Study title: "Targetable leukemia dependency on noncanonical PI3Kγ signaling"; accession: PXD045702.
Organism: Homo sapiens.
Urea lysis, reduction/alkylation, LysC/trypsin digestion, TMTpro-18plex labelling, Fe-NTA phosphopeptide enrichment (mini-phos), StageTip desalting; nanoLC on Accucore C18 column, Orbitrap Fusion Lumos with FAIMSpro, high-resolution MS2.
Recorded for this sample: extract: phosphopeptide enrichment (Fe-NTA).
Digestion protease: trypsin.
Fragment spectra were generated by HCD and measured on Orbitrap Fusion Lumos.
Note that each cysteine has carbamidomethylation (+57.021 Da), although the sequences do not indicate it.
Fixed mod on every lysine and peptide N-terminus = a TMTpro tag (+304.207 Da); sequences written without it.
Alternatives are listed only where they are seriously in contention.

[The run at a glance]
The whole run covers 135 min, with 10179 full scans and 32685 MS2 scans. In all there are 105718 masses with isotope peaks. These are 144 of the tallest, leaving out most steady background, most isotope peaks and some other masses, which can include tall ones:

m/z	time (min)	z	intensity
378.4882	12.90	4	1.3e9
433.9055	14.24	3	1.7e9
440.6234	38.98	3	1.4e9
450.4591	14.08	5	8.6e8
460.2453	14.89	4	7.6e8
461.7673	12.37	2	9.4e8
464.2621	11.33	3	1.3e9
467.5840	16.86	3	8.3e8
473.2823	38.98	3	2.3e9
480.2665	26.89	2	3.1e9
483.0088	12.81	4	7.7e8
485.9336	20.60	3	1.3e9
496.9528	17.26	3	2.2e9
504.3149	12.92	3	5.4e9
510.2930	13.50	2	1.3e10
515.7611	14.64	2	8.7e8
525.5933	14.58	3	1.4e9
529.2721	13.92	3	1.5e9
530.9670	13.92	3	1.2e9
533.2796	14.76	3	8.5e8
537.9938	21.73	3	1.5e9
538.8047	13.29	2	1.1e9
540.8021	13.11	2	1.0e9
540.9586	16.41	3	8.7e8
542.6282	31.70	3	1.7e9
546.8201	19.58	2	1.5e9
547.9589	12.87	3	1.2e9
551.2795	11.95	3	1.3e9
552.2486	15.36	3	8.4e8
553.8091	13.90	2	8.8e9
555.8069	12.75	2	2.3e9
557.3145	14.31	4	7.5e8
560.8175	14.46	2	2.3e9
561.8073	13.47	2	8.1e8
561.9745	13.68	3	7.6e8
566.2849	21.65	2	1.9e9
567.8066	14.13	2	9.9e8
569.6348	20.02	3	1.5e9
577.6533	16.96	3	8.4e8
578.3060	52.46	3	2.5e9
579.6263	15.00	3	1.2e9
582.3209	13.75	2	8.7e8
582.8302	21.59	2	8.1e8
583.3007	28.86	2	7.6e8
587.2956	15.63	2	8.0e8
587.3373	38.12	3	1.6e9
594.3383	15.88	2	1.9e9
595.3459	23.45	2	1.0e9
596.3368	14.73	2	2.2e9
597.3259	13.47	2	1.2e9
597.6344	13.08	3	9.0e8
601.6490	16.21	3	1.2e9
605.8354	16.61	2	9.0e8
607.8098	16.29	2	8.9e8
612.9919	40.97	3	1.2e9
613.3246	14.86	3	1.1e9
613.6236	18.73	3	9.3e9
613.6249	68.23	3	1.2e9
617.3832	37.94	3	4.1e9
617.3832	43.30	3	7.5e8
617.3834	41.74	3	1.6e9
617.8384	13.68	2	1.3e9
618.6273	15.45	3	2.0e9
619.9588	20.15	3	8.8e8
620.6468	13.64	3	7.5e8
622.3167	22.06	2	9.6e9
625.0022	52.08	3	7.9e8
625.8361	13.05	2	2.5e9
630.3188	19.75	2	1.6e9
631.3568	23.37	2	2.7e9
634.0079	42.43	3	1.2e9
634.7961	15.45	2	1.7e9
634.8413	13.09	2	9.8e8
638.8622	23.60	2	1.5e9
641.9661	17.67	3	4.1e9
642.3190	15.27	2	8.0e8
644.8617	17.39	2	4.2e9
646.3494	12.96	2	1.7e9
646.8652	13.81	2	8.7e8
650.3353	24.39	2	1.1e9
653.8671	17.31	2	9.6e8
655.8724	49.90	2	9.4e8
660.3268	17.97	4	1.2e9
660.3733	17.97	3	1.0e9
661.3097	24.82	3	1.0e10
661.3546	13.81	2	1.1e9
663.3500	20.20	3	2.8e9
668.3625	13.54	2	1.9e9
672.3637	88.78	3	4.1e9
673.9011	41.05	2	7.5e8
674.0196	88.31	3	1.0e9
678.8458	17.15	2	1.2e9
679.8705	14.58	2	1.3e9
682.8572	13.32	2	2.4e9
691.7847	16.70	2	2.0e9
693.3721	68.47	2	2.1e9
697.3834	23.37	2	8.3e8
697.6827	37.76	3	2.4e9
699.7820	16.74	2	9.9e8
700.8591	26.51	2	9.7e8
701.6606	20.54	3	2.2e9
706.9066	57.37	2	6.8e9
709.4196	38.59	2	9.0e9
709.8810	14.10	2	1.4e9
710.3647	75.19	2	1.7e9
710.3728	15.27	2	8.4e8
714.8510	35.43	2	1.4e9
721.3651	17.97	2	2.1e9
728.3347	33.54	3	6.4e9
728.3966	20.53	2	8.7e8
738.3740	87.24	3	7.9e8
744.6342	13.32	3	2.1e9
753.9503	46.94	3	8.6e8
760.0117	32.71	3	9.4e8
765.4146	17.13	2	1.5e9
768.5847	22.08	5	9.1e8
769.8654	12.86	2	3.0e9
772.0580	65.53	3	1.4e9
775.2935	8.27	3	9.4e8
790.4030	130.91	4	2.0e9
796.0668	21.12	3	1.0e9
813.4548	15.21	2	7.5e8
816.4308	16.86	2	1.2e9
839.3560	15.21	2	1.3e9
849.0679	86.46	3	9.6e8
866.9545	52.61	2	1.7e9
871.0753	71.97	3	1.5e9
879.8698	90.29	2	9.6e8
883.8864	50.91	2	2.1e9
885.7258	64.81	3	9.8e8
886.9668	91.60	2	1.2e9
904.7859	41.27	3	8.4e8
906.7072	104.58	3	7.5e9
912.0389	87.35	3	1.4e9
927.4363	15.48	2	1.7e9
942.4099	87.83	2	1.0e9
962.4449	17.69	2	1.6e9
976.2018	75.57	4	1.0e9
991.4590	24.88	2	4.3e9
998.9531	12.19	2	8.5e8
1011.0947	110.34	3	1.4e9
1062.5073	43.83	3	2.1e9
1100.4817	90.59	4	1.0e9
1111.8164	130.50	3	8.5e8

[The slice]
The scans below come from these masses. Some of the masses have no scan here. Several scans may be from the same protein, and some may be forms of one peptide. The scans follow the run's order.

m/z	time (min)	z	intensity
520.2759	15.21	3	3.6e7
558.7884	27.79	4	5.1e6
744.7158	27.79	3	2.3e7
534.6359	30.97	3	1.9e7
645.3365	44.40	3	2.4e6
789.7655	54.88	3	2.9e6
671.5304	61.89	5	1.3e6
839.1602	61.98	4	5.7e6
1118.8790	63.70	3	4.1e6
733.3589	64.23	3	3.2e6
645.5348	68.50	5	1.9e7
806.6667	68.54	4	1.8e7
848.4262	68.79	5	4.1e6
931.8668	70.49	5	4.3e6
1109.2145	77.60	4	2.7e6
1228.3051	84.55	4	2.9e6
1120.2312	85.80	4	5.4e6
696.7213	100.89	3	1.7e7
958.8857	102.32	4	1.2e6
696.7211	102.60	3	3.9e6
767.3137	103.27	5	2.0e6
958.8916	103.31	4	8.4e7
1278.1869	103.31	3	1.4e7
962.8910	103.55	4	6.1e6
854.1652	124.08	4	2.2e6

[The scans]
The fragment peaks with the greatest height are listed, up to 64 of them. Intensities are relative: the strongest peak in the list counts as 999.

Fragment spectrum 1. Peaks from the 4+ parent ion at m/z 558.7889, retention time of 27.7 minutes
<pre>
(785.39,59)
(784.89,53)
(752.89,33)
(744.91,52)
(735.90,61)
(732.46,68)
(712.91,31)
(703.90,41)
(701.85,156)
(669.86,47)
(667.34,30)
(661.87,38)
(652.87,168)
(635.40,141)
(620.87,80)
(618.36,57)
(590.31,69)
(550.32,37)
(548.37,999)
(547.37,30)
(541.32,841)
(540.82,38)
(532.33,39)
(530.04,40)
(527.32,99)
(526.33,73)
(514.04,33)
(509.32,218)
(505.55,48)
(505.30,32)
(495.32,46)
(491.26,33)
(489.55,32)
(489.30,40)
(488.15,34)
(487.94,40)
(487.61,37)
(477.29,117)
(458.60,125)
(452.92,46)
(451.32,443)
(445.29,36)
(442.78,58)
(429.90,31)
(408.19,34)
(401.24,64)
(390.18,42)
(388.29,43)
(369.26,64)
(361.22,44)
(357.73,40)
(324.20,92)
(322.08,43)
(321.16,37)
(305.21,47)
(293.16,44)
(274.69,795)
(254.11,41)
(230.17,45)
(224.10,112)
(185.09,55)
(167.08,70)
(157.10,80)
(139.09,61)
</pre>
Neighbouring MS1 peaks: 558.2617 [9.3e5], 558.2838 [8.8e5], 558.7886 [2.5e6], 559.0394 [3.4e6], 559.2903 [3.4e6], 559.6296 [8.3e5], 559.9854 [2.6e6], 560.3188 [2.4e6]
Fragment matches:
ion	m/z
y1	451.32
y2	548.37
y2^2	274.69
y3	635.40
y4	732.46
b1^2	369.26
b2^2	442.78
b4^2	590.31
b6^2	667.34
y5-H3PO4^2	401.24
b3-H3PO4^2	477.29
b4-H3PO4^2	541.32
b6-H3PO4^2	618.36
b7-H3PO4^2	701.85
int. PS-CO	157.10
int. PS-H2O	167.08
int. PS	185.09
int. PGS[Phospho]	322.08
whole tag	305.21
Call: KM[Oxidation]S[Phospho]QPGS[Phospho]PSPK
Chance of being right: 99%
Alternative assignments: n/a

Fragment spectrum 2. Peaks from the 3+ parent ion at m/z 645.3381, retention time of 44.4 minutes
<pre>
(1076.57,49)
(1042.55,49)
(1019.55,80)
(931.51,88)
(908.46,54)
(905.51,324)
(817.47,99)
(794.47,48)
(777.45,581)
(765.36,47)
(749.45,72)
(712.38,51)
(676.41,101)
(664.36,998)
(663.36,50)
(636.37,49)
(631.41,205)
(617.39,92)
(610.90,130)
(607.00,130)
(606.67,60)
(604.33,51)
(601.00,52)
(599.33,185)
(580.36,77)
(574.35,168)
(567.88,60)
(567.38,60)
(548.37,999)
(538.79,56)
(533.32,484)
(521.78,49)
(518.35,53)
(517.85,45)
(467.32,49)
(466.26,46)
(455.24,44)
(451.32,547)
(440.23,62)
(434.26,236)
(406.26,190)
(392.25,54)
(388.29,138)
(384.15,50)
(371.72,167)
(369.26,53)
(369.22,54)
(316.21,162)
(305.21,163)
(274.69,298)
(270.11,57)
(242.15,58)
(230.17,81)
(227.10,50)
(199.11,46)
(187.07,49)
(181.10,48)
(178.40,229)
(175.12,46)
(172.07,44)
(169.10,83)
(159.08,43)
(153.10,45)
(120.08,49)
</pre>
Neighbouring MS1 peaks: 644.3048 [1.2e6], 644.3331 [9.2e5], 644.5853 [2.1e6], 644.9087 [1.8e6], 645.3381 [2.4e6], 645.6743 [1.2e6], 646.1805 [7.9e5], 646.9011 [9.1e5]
Fragment matches:
ion	m/z
y1	451.32
y2	548.37
y2^2	274.69
b1	434.26
b2	533.32
b3	664.36
b4	777.45
b5	905.51
b6	1019.55
b7	1076.57
y3-H3PO4	631.41
y3-H3PO4^2	316.21
y5-H3PO4	817.47
y6-H3PO4	931.51
y6-H3PO4^2	466.26
a1	406.26
a3	636.37
a4	749.45
int. GE-CO	159.08
int. NG	172.07
int. GE	187.07
int. LQ	242.15
whole tag	305.21
Call: EVMLQNGET[Phospho]PK
Chance of being right: 99%
Alternative assignments: n/a

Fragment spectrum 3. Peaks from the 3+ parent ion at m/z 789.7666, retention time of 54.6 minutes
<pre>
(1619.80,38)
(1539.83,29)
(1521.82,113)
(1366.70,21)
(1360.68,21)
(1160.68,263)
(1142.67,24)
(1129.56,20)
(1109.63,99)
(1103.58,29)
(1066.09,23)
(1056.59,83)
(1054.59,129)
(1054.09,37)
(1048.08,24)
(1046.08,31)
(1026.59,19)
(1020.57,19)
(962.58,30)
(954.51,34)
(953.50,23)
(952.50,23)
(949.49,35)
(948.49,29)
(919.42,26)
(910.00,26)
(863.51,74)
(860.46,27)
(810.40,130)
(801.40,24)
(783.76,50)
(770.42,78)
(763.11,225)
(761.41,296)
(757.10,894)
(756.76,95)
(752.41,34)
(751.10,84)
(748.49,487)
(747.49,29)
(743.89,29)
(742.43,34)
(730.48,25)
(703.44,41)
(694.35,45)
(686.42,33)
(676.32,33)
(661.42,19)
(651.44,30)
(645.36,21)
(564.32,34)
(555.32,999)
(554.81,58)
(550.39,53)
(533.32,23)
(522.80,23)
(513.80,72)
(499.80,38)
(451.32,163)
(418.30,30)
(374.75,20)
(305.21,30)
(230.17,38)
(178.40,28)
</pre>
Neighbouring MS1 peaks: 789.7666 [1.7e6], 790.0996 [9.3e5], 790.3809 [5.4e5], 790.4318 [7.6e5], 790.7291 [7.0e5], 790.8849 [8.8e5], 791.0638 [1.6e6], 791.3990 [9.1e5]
Fragment matches:
ion	m/z
y1	451.32
y2	550.39
y3	651.44
y4	748.49
y4^2	374.75
y5	863.51
y6	962.58
y8	1160.68
b1	418.30
b3	703.44
b6	1026.59
b6^2	513.80
b11	1619.80
b11^2	810.40
y4-H2O	730.48
y8-H2O	1142.67
b3-NH3	686.42
b7-H3PO4	1109.63
b7-H3PO4^2	555.32
b9-H2O^2	694.35
b10-H2O^2	743.89
b11-H3PO4	1521.82
b11-H3PO4^2	761.41
b11-H2O^2	801.40
b13-H3PO4^2	860.46
b14-H3PO4^2	910.00
parent-H3PO4^3	757.10
parent-H2O^3	783.76
whole tag	305.21
Call: LERPPET[Phospho]PTVDPTVK
Chance of being right: 99%
Alternative assignments: n/a

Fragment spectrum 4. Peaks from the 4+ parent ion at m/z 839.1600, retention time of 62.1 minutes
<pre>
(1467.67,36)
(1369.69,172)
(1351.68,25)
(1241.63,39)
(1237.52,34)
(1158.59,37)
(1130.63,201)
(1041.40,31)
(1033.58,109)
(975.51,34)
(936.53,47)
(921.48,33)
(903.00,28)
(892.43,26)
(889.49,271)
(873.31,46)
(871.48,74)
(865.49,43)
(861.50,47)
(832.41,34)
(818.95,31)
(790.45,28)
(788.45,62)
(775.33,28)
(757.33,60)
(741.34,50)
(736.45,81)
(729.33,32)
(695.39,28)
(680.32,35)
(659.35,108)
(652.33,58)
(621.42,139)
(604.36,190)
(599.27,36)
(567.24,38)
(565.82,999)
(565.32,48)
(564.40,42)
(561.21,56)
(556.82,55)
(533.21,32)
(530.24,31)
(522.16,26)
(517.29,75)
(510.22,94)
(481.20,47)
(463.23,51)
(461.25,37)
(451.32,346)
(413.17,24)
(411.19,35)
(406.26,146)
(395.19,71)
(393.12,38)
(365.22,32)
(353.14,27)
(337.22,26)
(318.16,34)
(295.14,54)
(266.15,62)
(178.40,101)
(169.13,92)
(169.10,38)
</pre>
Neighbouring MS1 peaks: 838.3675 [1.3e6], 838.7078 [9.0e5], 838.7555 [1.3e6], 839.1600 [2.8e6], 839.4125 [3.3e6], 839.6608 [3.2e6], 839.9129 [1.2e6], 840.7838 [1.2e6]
Fragment matches:
ion	m/z
y1	451.32
y2	564.40
y3	621.42
y4	736.45
y5	865.49
y6	936.53
y7	1033.58
y7^2	517.29
y8	1130.63
y8^2	565.82
b1	406.26
b3	604.36
b5	788.45
b6	889.49
b9	1158.59
b11	1467.67
y8-H2O^2	556.82
b6-H2O	871.48
b10-H3PO4	1241.63
b11-H3PO4	1369.69
a6	861.50
int. PA	169.10
int. PAP	266.15
int. PAPV	365.22
int. PNT[Phospho]	393.12
int. PPAE	395.19
int. PAED	413.17
int. PPAED	510.22
int. DT[Phospho]QP	522.16
int. PNT[Phospho]PA	561.21
int. PPAEDG	567.24
Call: TPTPSTPGDT[Phospho]QPNT[Phospho]PAPVPPAEDGIK
Chance of being right: 99%
Alternative assignments: n/a

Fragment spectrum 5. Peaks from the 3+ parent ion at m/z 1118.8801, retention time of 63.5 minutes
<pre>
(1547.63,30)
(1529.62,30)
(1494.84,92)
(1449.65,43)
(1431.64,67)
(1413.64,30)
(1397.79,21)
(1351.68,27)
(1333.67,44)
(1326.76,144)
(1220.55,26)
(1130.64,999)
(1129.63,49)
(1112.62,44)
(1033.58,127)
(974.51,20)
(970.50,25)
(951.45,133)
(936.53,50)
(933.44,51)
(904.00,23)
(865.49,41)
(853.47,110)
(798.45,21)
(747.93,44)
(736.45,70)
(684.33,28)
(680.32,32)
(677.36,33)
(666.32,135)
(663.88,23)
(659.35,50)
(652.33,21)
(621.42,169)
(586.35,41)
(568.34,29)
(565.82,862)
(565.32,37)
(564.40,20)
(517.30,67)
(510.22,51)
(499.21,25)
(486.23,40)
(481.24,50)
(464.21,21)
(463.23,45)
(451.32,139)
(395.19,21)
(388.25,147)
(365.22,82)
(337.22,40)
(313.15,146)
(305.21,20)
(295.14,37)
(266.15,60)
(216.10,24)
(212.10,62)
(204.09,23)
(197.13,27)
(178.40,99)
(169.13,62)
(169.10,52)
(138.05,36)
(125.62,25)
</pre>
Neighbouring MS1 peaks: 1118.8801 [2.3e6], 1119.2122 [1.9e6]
Fragment matches:
ion	m/z
y1	451.32
y2	564.40
y3	621.42
y4	736.45
y5	865.49
y6	936.53
y7	1033.58
y7^2	517.30
y8	1130.64
y8^2	565.82
y10	1326.76
y10^2	663.88
y11	1397.79
y12	1494.84
y12^2	747.93
y13^2	798.45
y15^2	904.00
b1	486.23
b3	684.33
b11	1547.63
y8-H2O	1112.62
b3-H3PO4	586.35
b3-H2O	666.32
b6-H3PO4	951.45
b9-H3PO4	1220.55
b11-H3PO4	1449.65
b11-H2O	1529.62
int. PA	169.10
int. PV-CO	169.13
int. PV	197.13
int. PN	212.10
int. NT	216.10
int. PAP	266.15
int. PNT-H2O	295.14
int. PNT	313.15
int. PAPV	365.22
int. PPAE	395.19
int. PNTPA	481.24
int. PGDTQ	499.21
int. PPAED	510.22
whole tag	305.21
Call: T[Phospho]PTPST[Phospho]PGDTQPNTPAPVPPAEDGIK selected as M+1
Chance of being right: 60%
Alternative assignments: T[Phospho]PTPS[Phospho]TPGDTQPNTPAPVPPAEDGIK selected as M+1, probability 40%

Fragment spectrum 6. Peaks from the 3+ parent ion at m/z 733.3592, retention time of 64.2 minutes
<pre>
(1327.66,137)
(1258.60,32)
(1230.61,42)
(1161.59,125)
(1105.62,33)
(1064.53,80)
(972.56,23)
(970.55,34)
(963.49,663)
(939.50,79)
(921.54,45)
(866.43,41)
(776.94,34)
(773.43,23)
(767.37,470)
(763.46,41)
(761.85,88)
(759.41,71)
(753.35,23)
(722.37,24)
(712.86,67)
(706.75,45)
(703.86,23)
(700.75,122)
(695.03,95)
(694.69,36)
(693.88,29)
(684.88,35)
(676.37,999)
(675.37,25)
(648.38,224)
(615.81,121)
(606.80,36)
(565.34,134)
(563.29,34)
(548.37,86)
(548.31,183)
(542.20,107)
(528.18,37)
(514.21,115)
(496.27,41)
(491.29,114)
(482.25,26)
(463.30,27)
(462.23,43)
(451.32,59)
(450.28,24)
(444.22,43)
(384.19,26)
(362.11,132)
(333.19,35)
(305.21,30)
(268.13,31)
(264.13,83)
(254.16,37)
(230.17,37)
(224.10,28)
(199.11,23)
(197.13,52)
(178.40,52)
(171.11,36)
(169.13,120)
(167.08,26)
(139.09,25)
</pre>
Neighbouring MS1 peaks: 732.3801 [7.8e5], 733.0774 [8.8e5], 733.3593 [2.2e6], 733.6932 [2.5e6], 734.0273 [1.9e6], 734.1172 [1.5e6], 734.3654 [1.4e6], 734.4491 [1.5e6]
Fragment matches:
ion	m/z
y5	514.21
y7	767.37
y7^2	384.19
y8	866.43
y9	963.49
y9^2	482.25
y10	1064.53
y11	1161.59
y14^2	761.85
b1	491.29
b2	548.31
b3	676.37
b4	773.43
y12-H3PO4	1230.61
y12-H3PO4^2	615.81
y13-H3PO4	1327.66
y14-H3PO4^2	712.86
b6-H3PO4	939.50
a1	463.30
a3	648.38
int. PV-CO	169.13
int. PT-CO	171.11
int. PV	197.13
int. PT	199.11
int. PR	254.16
int. PPS[Phospho]	362.11
int. PVPR	450.28
int. PRPPD	563.29
whole tag	305.21
Call: WGQPPS[Phospho]PTPVPRPPDAD
Chance of being right: 99%
Alternative assignments: n/a

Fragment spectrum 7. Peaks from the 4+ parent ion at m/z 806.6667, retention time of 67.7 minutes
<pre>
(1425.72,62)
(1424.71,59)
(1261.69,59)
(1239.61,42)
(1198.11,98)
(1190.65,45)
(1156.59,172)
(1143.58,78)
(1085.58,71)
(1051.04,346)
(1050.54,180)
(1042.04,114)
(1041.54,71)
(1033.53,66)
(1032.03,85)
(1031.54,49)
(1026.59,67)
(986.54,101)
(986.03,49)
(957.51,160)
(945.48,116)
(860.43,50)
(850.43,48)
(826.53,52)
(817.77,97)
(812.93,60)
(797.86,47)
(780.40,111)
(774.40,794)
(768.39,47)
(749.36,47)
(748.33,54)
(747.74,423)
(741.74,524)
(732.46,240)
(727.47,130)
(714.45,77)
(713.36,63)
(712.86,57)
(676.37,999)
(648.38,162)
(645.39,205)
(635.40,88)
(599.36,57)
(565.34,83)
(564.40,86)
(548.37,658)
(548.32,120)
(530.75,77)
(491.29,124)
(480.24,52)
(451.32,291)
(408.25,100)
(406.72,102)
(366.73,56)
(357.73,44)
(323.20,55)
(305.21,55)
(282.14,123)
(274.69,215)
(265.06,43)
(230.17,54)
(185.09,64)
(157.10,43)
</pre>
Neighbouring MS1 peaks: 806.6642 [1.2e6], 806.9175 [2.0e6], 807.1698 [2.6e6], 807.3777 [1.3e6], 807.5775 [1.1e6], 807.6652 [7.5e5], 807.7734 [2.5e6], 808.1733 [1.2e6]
Against scan 6, this peptide measures about 1025.58 Da heavier. Shared peaks include scan 6's b1, b2 and b3.
Fragment matches:
ion	m/z
y1	451.32
y2	548.37
y2^2	274.69
y3	635.40
y4	732.46
y4^2	366.73
b1	491.29
b2	548.32
b3	676.37
b6	957.51
b17^2	1050.54
y4-H2O	714.45
y4-H2O^2	357.73
y5-H3PO4^2	408.25
y7-H3PO4	1026.59
y16-H3PO4^2	986.03
b17-H2O^2	1041.54
b17-NH3^2	1042.04
a3	648.38
int. PS-CO	157.10
int. PS	185.09
int. PPS	282.14
int. PPSPT	480.24
whole tag	305.21
y16-H3PO4^2 M+1	986.54
b17^2 M+1	1051.04
Call: WGQPPSPTPVPRPPDADPNT[Phospho]PSPK
Chance of being right: 95%
Alternative assignments: n/a

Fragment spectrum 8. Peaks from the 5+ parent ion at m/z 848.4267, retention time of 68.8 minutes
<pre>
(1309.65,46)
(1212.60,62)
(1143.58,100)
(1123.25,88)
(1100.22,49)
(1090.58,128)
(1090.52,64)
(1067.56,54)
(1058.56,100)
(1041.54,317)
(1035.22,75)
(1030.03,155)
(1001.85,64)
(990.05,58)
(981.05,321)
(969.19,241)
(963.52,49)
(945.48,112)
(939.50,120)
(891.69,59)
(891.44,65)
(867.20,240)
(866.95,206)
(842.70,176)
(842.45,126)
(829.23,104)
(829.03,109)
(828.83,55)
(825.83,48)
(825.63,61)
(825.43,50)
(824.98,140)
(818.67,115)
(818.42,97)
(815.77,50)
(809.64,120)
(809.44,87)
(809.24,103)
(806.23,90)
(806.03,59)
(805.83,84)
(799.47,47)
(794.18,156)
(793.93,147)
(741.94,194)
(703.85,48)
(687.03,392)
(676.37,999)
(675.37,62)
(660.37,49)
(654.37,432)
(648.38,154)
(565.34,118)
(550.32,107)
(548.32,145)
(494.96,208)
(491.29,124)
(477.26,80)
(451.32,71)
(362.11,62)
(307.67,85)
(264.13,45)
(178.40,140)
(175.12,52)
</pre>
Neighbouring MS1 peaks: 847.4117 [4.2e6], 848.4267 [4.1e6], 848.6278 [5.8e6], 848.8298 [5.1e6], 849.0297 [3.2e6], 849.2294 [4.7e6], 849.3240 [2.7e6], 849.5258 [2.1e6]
Relative to scan 7, this peptide measures about 1014.46 Da heavier. The peaks in common include scan 7's b1, b2 and b3.
Fragment matches:
ion	m/z
y1	175.12
y5^2	307.67
y8^2	477.26
y10^2	741.94
y10^3	494.96
y15^2	1030.03
y15^3	687.03
y24^3	1001.85
b1	491.29
b2	548.32
b3	676.37
y12-H3PO4^2	824.98
y15-H3PO4^2	981.05
b6-H3PO4	939.50
b17-H3PO4^2	1041.54
a3	648.38
parent-H3PO4^5	828.83
int. PPS[Phospho]	362.11
parent-H3PO4^5 M+1	829.03
parent-H3PO4^5 M+2	829.23
Call: WGQPPS[Phospho]PTPVPRPPDADPNTPS[Phospho]PKPLEGRPER
Chance of being right: 75%
Alternative assignments: WGQPPSPT[Phospho]PVPRPPDADPNTPS[Phospho]PKPLEGRPER, probability 10%

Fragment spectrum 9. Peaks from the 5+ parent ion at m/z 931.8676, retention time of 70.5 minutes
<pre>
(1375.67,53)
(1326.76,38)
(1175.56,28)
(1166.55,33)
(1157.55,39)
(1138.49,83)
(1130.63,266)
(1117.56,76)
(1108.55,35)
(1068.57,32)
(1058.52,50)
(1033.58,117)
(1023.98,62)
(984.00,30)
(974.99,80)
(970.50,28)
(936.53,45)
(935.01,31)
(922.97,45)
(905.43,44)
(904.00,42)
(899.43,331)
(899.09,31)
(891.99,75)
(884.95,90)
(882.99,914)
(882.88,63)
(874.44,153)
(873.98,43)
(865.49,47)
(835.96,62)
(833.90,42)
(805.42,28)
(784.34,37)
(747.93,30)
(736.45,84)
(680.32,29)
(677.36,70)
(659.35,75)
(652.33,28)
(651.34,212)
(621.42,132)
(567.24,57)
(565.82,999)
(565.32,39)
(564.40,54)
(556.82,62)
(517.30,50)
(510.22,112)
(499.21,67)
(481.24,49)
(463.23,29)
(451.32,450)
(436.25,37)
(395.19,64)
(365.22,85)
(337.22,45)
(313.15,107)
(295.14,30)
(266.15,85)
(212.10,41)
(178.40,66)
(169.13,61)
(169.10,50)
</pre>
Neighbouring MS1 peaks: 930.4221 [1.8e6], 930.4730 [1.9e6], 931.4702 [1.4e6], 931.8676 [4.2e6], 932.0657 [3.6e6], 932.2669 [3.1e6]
Fragment matches:
ion	m/z
y1	451.32
y2	564.40
y3	621.42
y4	736.45
y5	865.49
y6	936.53
y7	1033.58
y7^2	517.30
y8	1130.63
y8^2	565.82
y10	1326.76
y12^2	747.93
y15^2	904.00
b1	436.25
b3	651.34
b5	805.42
b16^2	1175.56
y8-H2O^2	556.82
b6-H3PO4	874.44
b8-H3PO4	1058.52
b8-H2O	1138.49
b11-H3PO4^2	884.95
b13-H3PO4^2	984.00
b13-H2O^2	1023.98
b16-H2O^2	1166.55
b21-H3PO4^2	1375.67
int. PA	169.10
int. PN	212.10
int. PAP	266.15
int. SQP-H2O	295.14
int. SQP	313.15
int. PAPV	365.22
int. PPAE	395.19
int. PNTPA	481.24
int. PGDTQ	499.21
int. PPAED	510.22
int. PPAEDG	567.24
Call: MSQPGS[Phospho]PSPKT[Phospho]PTPSTPGDTQPNTPAPVPPAEDGIK selected as M+1
Chance of being right: 45%
Alternative assignments: MSQPGS[Phospho]PS[Phospho]PKTPTPSTPGDTQPNTPAPVPPAEDGIK selected as M+1, probability 40%; MSQPGSPS[Phospho]PKT[Phospho]PTPSTPGDTQPNTPAPVPPAEDGIK selected as M+1, probability 5%

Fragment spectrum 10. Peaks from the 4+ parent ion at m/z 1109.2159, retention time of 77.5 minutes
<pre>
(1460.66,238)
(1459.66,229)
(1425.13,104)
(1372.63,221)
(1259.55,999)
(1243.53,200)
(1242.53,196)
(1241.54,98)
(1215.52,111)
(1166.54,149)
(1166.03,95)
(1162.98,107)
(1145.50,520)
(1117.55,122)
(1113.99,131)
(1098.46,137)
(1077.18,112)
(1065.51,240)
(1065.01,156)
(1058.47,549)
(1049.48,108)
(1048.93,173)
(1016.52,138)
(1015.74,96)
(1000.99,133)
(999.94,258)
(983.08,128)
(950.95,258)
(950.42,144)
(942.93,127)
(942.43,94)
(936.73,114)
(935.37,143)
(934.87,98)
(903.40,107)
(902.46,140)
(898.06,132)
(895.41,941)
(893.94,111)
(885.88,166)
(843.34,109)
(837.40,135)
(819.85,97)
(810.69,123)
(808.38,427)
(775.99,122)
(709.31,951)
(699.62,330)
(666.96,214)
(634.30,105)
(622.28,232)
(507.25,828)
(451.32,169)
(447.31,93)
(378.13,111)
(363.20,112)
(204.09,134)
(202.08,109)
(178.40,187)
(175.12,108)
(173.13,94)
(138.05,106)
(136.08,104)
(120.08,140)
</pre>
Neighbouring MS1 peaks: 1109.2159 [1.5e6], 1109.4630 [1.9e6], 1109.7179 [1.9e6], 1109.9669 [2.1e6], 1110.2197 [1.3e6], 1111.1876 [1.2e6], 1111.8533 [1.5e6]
Fragment matches:
ion	m/z
y1	175.12
y3	363.20
y5	507.25
y6	622.28
y7	709.31
y8	808.38
y9	895.41
y10	1058.47
y11	1145.50
y12	1259.55
y13	1372.63
y14	1459.66
b2^2	447.31
b7^2	819.85
b9^2	934.87
b11^2	1048.93
b11^3	699.62
b12^2	1098.46
b13^2	1162.98
y12-H2O	1241.54
b9-H3PO4^2	885.88
b11-H3PO4^2	999.94
b12-H3PO4^2	1049.48
b13-H3PO4^2	1113.99
int. NS	202.08
int. DFD	378.13
immonium F	120.08
immonium Y	136.08
b9^2 M+1	935.37
y14 M+1	1460.66
Call: KRS[Phospho]S[Phospho]S[Phospho]EDDDLDVESDFDDASINSYSVSDGSTSR
Chance of being right: 95%
Alternative assignments: n/a

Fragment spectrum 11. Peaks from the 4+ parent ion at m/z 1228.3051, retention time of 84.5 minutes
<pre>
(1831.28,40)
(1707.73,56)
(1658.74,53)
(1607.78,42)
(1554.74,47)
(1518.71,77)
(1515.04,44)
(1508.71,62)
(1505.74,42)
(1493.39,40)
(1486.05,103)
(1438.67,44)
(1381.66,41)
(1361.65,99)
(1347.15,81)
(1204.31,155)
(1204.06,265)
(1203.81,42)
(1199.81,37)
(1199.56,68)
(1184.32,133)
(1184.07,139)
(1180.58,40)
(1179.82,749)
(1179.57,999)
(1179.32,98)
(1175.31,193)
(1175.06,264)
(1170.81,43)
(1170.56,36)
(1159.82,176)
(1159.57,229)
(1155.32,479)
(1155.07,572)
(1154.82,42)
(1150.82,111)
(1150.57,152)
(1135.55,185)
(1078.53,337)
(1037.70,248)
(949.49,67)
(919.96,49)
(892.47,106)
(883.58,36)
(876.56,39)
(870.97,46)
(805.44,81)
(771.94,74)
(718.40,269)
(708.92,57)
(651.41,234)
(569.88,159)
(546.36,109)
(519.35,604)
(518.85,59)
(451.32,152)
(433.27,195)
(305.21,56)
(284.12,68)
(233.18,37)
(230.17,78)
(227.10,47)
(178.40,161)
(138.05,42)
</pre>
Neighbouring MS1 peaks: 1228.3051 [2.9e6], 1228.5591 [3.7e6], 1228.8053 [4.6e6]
Fragment matches:
ion	m/z
y1	451.32
y4	1037.70
y4^2	519.35
y5^2	569.88
y6^2	651.41
y7^2	708.92
b1	433.27
b2	546.36
b4	718.40
b5	805.44
b6	892.47
b7	949.49
b8	1078.53
b9	1135.55
b11	1361.65
b12	1508.71
b13	1607.78
y9-H3PO4^2	771.94
y11-H3PO4^2	919.96
y25-NH3^2	1831.28
b24-H3PO4^2	1438.67
parent-H3PO4^4	1203.81
int. EGP	284.12
whole tag	305.21
Call: QLGDSSGEGPEFVEEEEEVALRS[Phospho]DS[Phospho]EGS[Phospho]DYTPGKK
Chance of being right: 80%
Alternative assignments: other, probability 20%

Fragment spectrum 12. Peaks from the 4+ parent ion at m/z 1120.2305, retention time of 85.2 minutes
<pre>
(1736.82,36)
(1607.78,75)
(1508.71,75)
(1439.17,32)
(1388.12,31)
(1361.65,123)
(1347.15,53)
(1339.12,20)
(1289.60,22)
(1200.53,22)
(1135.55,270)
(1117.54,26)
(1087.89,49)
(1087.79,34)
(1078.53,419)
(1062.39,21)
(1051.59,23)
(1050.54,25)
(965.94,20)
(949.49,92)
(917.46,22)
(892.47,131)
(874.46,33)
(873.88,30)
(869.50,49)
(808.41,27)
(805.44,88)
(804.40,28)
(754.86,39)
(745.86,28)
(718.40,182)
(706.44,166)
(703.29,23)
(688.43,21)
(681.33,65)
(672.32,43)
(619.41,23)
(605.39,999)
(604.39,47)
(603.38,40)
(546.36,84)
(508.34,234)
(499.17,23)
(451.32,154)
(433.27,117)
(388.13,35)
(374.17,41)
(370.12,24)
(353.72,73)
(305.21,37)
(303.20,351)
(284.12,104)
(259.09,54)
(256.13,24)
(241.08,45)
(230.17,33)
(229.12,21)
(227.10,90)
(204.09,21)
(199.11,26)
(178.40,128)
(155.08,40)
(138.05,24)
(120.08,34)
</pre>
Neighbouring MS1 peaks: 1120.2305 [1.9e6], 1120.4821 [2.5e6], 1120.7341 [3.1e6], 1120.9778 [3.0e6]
Fragment matches:
ion	m/z
y1	451.32
y2	508.34
y3	605.39
y3^2	303.20
y4	706.44
y4^2	353.72
y5	869.50
b1	433.27
b2	546.36
b3	603.38
b4	718.40
b5	805.44
b6	892.47
b7	949.49
b8	1078.53
b9	1135.55
b11	1361.65
b12	1508.71
b13	1607.78
b14	1736.82
y4-H2O	688.43
b6-H2O	874.46
b9-H2O	1117.54
a8	1050.54
int. GP	155.08
int. TP	199.11
int. PE	227.10
int. VE	229.12
int. EE-H2O	241.08
int. TPG	256.13
int. EE	259.09
int. EGP	284.12
int. EEE-H2O	370.12
int. PEF	374.17
int. EEE	388.13
immonium F	120.08
whole tag	305.21
Call: QLGDSSGEGPEFVEEEEEVALRS[Phospho]DS[Phospho]EGS[Phospho]DYTPGK
Chance of being right: 98%
Alternative assignments: n/a

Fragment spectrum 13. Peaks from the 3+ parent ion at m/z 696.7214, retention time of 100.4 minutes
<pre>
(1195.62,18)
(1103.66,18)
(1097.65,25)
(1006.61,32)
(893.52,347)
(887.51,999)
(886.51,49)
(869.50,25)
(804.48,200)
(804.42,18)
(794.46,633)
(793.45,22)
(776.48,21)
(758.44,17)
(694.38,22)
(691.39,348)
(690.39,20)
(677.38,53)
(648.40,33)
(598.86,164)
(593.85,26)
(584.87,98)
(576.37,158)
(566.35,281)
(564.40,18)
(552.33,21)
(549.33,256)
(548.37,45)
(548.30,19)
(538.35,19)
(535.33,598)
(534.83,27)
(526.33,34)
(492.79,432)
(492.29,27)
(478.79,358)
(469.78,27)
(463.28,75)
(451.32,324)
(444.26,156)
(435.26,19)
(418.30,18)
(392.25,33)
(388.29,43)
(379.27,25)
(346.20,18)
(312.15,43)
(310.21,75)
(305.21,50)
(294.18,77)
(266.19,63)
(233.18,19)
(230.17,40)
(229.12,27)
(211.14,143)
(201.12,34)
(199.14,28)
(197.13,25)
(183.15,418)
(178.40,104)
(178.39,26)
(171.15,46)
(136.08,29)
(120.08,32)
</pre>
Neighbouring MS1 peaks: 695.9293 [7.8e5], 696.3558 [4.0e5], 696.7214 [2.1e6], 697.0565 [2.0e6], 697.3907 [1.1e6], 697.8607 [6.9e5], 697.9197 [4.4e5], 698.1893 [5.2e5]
Fragment matches:
ion	m/z
y1	451.32
y2	566.35
y4	794.46
y5	893.52
y6	1006.61
y7	1103.66
y7^2	552.33
b1	392.25
b2	463.28
b3	576.37
b4	691.39
b5	804.48
b8	1195.62
y3-H2O	677.38
y8-H3PO4^2	593.85
b6-H3PO4	887.51
b8-H3PO4	1097.65
a3	548.37
a5	776.48
int. VV-CO	171.15
int. PI-CO	183.15
int. VV	199.14
int. ID-CO	201.12
int. PI	211.14
int. ID	229.12
int. PIV	310.21
whole tag	305.21
Call: SAIDLT[Phospho]PIVVEDK
Chance of being right: 99%
Alternative assignments: n/a

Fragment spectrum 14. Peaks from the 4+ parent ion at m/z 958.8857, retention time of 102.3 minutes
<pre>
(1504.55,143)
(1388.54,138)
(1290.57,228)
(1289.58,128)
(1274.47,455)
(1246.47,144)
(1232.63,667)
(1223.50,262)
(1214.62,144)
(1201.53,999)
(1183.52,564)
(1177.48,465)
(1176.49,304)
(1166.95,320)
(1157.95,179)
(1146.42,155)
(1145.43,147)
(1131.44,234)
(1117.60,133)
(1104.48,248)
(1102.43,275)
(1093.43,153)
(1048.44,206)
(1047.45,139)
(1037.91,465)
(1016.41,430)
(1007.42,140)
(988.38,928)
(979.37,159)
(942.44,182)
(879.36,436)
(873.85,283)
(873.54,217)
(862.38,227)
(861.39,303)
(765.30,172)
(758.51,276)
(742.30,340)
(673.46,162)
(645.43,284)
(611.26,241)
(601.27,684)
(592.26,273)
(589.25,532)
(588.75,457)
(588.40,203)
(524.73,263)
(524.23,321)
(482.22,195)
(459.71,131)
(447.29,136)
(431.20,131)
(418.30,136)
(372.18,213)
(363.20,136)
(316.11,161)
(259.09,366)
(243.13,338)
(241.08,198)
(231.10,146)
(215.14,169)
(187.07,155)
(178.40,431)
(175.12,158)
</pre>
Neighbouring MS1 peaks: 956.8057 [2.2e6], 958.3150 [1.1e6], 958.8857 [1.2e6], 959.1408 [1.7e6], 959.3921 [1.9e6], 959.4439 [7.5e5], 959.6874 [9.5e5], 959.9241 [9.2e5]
Fragment matches:
ion	m/z
y1	175.12
y3	482.22
y4	611.26
y5	742.30
y6	879.36
y7	1016.41
y8	1131.44
y9	1246.47
y11	1504.55
y13^2	873.85
y16^2	988.38
y17^2	1037.91
y18^2	1102.43
y19^2	1166.95
y20^2	1223.50
b7	1145.43
b8	1274.47
y16-H2O^2	979.37
y18-H2O^2	1093.43
y19-H2O^2	1157.95
b5-H3PO4	861.39
b7-H3PO4	1047.45
b8-H3PO4	1176.49
b9-H3PO4	1289.58
int. EGE	316.11
int. EEI	372.18
Call: EDNS[Phospho]EGEEILEEVGGDLEEEDDHHMEFCR
Chance of being right: 90%
Alternative assignments: n/a

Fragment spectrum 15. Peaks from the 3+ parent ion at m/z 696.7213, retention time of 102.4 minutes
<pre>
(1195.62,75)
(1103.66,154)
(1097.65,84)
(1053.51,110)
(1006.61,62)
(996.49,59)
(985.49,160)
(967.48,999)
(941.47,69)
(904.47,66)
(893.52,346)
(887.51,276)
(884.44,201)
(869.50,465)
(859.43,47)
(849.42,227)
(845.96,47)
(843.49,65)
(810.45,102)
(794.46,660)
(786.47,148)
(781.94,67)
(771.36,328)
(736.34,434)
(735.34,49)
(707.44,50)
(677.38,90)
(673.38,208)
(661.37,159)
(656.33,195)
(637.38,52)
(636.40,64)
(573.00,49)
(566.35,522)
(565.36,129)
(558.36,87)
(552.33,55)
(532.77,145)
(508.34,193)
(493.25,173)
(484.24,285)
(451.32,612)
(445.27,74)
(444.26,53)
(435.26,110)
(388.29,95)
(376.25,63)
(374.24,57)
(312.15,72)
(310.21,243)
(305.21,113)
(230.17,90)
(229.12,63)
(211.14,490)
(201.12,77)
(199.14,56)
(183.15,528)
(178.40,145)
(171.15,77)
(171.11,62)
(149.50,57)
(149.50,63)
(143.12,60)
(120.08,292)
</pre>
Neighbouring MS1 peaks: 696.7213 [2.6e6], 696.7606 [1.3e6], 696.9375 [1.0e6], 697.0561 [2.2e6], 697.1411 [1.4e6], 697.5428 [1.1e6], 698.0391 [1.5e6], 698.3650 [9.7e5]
Same precursor as scan 13, but 2 min later. A modification may sit on another residue here, which would move the fragments between the two sites. Recurring here: that scan's b8, y1, y2, y4, y5, y6, y7 and y7^2.
Fragment matches:
ion	m/z
y1	451.32
y2	566.35
y4	794.46
y5	893.52
y6	1006.61
y7	1103.66
y7^2	552.33
b3	656.33
b4	771.36
b5	884.44
b6	985.49
b8	1195.62
y3-H2O	677.38
b2-H3PO4	445.27
b3-H3PO4	558.36
b4-H3PO4	673.38
b5-H3PO4	786.47
b6-H3PO4	887.51
b6-H2O	967.48
b8-H3PO4	1097.65
int. VV-CO	171.15
int. PI-CO	183.15
int. VV	199.14
int. ID-CO	201.12
int. PI	211.14
int. ID	229.12
int. PIV	310.21
whole tag	305.21
Call: S[Phospho]AIDLTPIVVEDK
Chance of being right: 99%
Alternative assignments: n/a

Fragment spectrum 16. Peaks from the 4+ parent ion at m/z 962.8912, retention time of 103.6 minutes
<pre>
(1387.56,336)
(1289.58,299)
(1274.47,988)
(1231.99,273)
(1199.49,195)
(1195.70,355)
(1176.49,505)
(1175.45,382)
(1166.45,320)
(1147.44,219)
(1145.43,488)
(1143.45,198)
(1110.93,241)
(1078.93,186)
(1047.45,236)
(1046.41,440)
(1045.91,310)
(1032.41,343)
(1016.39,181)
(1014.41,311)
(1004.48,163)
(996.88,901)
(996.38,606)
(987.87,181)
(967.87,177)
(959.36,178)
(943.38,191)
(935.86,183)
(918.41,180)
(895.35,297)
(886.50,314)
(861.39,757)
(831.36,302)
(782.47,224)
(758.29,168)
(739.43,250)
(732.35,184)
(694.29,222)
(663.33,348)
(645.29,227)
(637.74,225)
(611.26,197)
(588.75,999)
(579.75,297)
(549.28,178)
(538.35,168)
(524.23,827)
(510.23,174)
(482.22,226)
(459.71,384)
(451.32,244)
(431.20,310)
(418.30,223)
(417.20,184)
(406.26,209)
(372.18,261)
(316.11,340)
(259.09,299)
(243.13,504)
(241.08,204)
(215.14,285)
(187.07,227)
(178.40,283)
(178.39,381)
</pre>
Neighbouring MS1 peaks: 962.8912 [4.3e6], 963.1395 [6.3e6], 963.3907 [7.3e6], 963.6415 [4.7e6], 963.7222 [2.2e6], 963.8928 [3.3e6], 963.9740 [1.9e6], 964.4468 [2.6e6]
Compared with scan 14, this peptide measures about 16.02 Da heavier. Recurring here: scan 14's b7, b8, y3 and y4. Moved by the same mass, divided by the ion's charge: scan 14's y8 to 1147.44, y16^2 to 996.38, y17^2 to 1045.91.
Fragment matches:
ion	m/z
y3	482.22
y4	611.26
y5	758.29
y6	895.35
y7	1032.41
y8	1147.44
y15^2	967.87
y16^2	996.38
y17^2	1045.91
b2	549.28
b3	663.33
b5	959.36
b6	1016.39
b7	1145.43
b8	1274.47
b9	1387.56
y6-CH4SO	831.36
y15-CH4SO^2	935.86
y16-NH3^2	987.87
y19-NH3^2	1166.45
b4-H3PO4	732.35
b5-H3PO4	861.39
b6-H3PO4	918.41
b7-H3PO4	1047.45
b8-H3PO4	1176.49
b9-H3PO4	1289.58
a1	406.26
int. EG	187.07
int. EI-CO	215.14
int. EE-H2O	241.08
int. EI	243.13
int. EE	259.09
int. EGE	316.11
int. EEI	372.18
y16^2 M+1	996.88
y17^2 M+1	1046.41
Call: EDNS[Phospho]EGEEILEEVGGDLEEEDDHHM[Oxidation]EFCR
Chance of being right: 99%
Alternative assignments: n/a

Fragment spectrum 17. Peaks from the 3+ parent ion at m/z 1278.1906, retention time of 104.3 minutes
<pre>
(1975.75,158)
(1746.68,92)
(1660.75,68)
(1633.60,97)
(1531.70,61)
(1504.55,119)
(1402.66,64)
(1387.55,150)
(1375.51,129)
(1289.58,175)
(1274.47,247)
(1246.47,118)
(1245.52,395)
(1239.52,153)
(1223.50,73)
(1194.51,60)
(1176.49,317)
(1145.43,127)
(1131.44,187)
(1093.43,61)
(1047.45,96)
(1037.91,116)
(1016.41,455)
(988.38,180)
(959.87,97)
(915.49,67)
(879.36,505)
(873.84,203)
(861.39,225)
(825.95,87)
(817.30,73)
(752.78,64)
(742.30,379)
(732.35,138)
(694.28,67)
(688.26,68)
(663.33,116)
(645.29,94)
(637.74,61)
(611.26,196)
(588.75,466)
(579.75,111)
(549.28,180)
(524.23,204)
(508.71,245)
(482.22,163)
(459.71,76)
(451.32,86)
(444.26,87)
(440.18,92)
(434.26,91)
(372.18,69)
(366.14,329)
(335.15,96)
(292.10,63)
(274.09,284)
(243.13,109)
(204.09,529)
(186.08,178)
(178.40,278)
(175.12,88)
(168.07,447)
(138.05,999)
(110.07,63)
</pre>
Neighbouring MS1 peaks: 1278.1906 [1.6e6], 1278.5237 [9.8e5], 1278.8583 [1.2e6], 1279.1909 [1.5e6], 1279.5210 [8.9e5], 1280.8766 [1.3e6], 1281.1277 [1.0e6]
Same neutral mass as scan 14, at another charge, but 2 min later. Shared peaks include that scan's y7, y8, y9, y11, y13^2, y16^2, y17^2 and y20^2.
Fragment matches:
ion	m/z
y1	175.12
y2	335.15
y3	482.22
y4	611.26
y5	742.30
y6	879.36
y6^2	440.18
y7	1016.41
y7^2	508.71
y8	1131.44
y9	1246.47
y10	1375.51
y10^2	688.26
y11	1504.55
y11^2	752.78
y12	1633.60
y12^2	817.30
y13	1746.68
y13^2	873.84
y15^2	959.87
y16	1975.75
y16^2	988.38
y17^2	1037.91
y20^2	1223.50
b1	434.26
b2	549.28
b3	663.33
b7	1145.43
b8	1274.47
b9	1387.55
y18-H2O^2	1093.43
b4-H3PO4	732.35
b5-H3PO4	861.39
b7-H3PO4	1047.45
b8-H3PO4	1176.49
b9-H3PO4	1289.58
b10-H3PO4	1402.66
b11-H3PO4	1531.70
b12-H3PO4	1660.75
parent-H3PO4^3	1245.52
int. EI	243.13
int. EEI	372.18
immonium H	110.07
Call: EDNS[Phospho]EGEEILEEVGGDLEEEDDHHMEFCR
Chance of being right: 99%
Alternative assignments: n/a

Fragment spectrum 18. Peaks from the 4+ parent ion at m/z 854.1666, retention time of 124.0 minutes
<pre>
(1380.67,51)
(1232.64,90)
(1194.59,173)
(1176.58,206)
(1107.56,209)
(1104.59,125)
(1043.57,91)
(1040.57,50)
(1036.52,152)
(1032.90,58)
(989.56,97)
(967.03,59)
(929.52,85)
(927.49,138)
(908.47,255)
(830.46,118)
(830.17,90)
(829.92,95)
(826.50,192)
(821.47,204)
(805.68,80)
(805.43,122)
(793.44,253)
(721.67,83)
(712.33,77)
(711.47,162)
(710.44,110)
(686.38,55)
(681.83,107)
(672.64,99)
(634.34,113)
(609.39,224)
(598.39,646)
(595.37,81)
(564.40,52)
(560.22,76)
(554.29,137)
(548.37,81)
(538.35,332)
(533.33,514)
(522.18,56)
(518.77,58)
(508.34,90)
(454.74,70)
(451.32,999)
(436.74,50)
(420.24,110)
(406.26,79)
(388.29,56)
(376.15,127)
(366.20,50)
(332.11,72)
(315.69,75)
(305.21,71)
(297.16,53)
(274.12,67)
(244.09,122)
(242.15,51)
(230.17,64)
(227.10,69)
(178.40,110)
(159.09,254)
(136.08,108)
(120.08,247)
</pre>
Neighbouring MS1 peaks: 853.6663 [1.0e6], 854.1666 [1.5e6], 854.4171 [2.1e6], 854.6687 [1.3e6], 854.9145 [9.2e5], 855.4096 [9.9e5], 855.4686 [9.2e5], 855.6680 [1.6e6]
Fragment matches:
ion	m/z
y1	451.32
y2	598.39
y3	711.47
y4	826.50
y5	989.56
y6	1104.59
y7	1232.64
b1	420.24
b2	533.33
b4	793.44
b5	908.47
b6	1036.52
b7	1107.56
b8	1194.59
b9	1380.67
b8-H2O	1176.58
int. IQ	242.15
int. DQ	244.09
int. SW	274.12
int. SED	332.11
int. PYD	376.15
int. QDYD	522.18
immonium F	120.08
immonium Y	136.08
immonium W	159.09
whole tag	305.21
Call: DLPYDQASWESEDVEIQDYDLFK
Chance of being right: 99%
Alternative assignments: n/a

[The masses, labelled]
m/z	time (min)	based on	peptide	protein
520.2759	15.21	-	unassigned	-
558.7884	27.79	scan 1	KM[Oxidation]S[Phospho]QPGS[Phospho]PSPK	CHD4
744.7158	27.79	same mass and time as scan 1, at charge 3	KM[Oxidation]S[Phospho]QPGS[Phospho]PSPK	CHD4
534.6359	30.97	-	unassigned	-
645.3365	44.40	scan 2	EVMLQNGET[Phospho]PK	CHD4
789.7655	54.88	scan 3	LERPPET[Phospho]PTVDPTVK	CHD4
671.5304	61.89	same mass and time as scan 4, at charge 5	TPTPSTPGDT[Phospho]QPNT[Phospho]PAPVPPAEDGIK	CHD4
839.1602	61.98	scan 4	TPTPSTPGDT[Phospho]QPNT[Phospho]PAPVPPAEDGIK	CHD4
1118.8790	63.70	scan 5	T[Phospho]PTPST[Phospho]PGDTQPNTPAPVPPAEDGIK selected as M+1 (site uncertain)	CHD4
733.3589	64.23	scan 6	WGQPPS[Phospho]PTPVPRPPDAD	CHD4
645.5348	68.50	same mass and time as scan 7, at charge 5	WGQPPSPTPVPRPPDADPNT[Phospho]PSPK	CHD4
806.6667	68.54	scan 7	WGQPPSPTPVPRPPDADPNT[Phospho]PSPK	CHD4
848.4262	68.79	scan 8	WGQPPS[Phospho]PTPVPRPPDADPNTPS[Phospho]PKPLEGRPER (site uncertain)	CHD4
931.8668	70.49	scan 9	MSQPGS[Phospho]PSPKT[Phospho]PTPSTPGDTQPNTPAPVPPAEDGIK selected as M+1 (site uncertain)	CHD4
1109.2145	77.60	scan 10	KRS[Phospho]S[Phospho]S[Phospho]EDDDLDVESDFDDASINSYSVSDGSTSR	CHD4
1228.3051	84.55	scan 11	QLGDSSGEGPEFVEEEEEVALRS[Phospho]DS[Phospho]EGS[Phospho]DYTPGKK (uncertain)	CHD4, if the peptide is right
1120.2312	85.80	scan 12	QLGDSSGEGPEFVEEEEEVALRS[Phospho]DS[Phospho]EGS[Phospho]DYTPGK	CHD4
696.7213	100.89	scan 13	SAIDLT[Phospho]PIVVEDK	CHD4
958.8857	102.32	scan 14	EDNS[Phospho]EGEEILEEVGGDLEEEDDHHMEFCR	CHD4
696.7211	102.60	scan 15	S[Phospho]AIDLTPIVVEDK	CHD4
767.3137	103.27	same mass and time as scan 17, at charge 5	EDNS[Phospho]EGEEILEEVGGDLEEEDDHHMEFCR	CHD4
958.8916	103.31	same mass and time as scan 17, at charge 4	EDNS[Phospho]EGEEILEEVGGDLEEEDDHHMEFCR	CHD4
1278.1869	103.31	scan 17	EDNS[Phospho]EGEEILEEVGGDLEEEDDHHMEFCR	CHD4
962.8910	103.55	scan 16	EDNS[Phospho]EGEEILEEVGGDLEEEDDHHM[Oxidation]EFCR	CHD4
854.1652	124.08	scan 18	DLPYDQASWESEDVEIQDYDLFK	CHD4

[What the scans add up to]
- Scans 1, 2, 3, 4, 5, 6, 7, 8, 9, 10, 12, 13, 14, 15, 16, 17 and 18: 13 peptides of Chromodomain-helicase-DNA-binding protein 4 (CHD4, Q14839). These scans cover residues 81-114, 306-338, 425-453, 510-541, 646-668, 697-711, 1529-1565, 1648-1660 and 1671-1681 of its 1912 residues. Scan 11 may belong here too.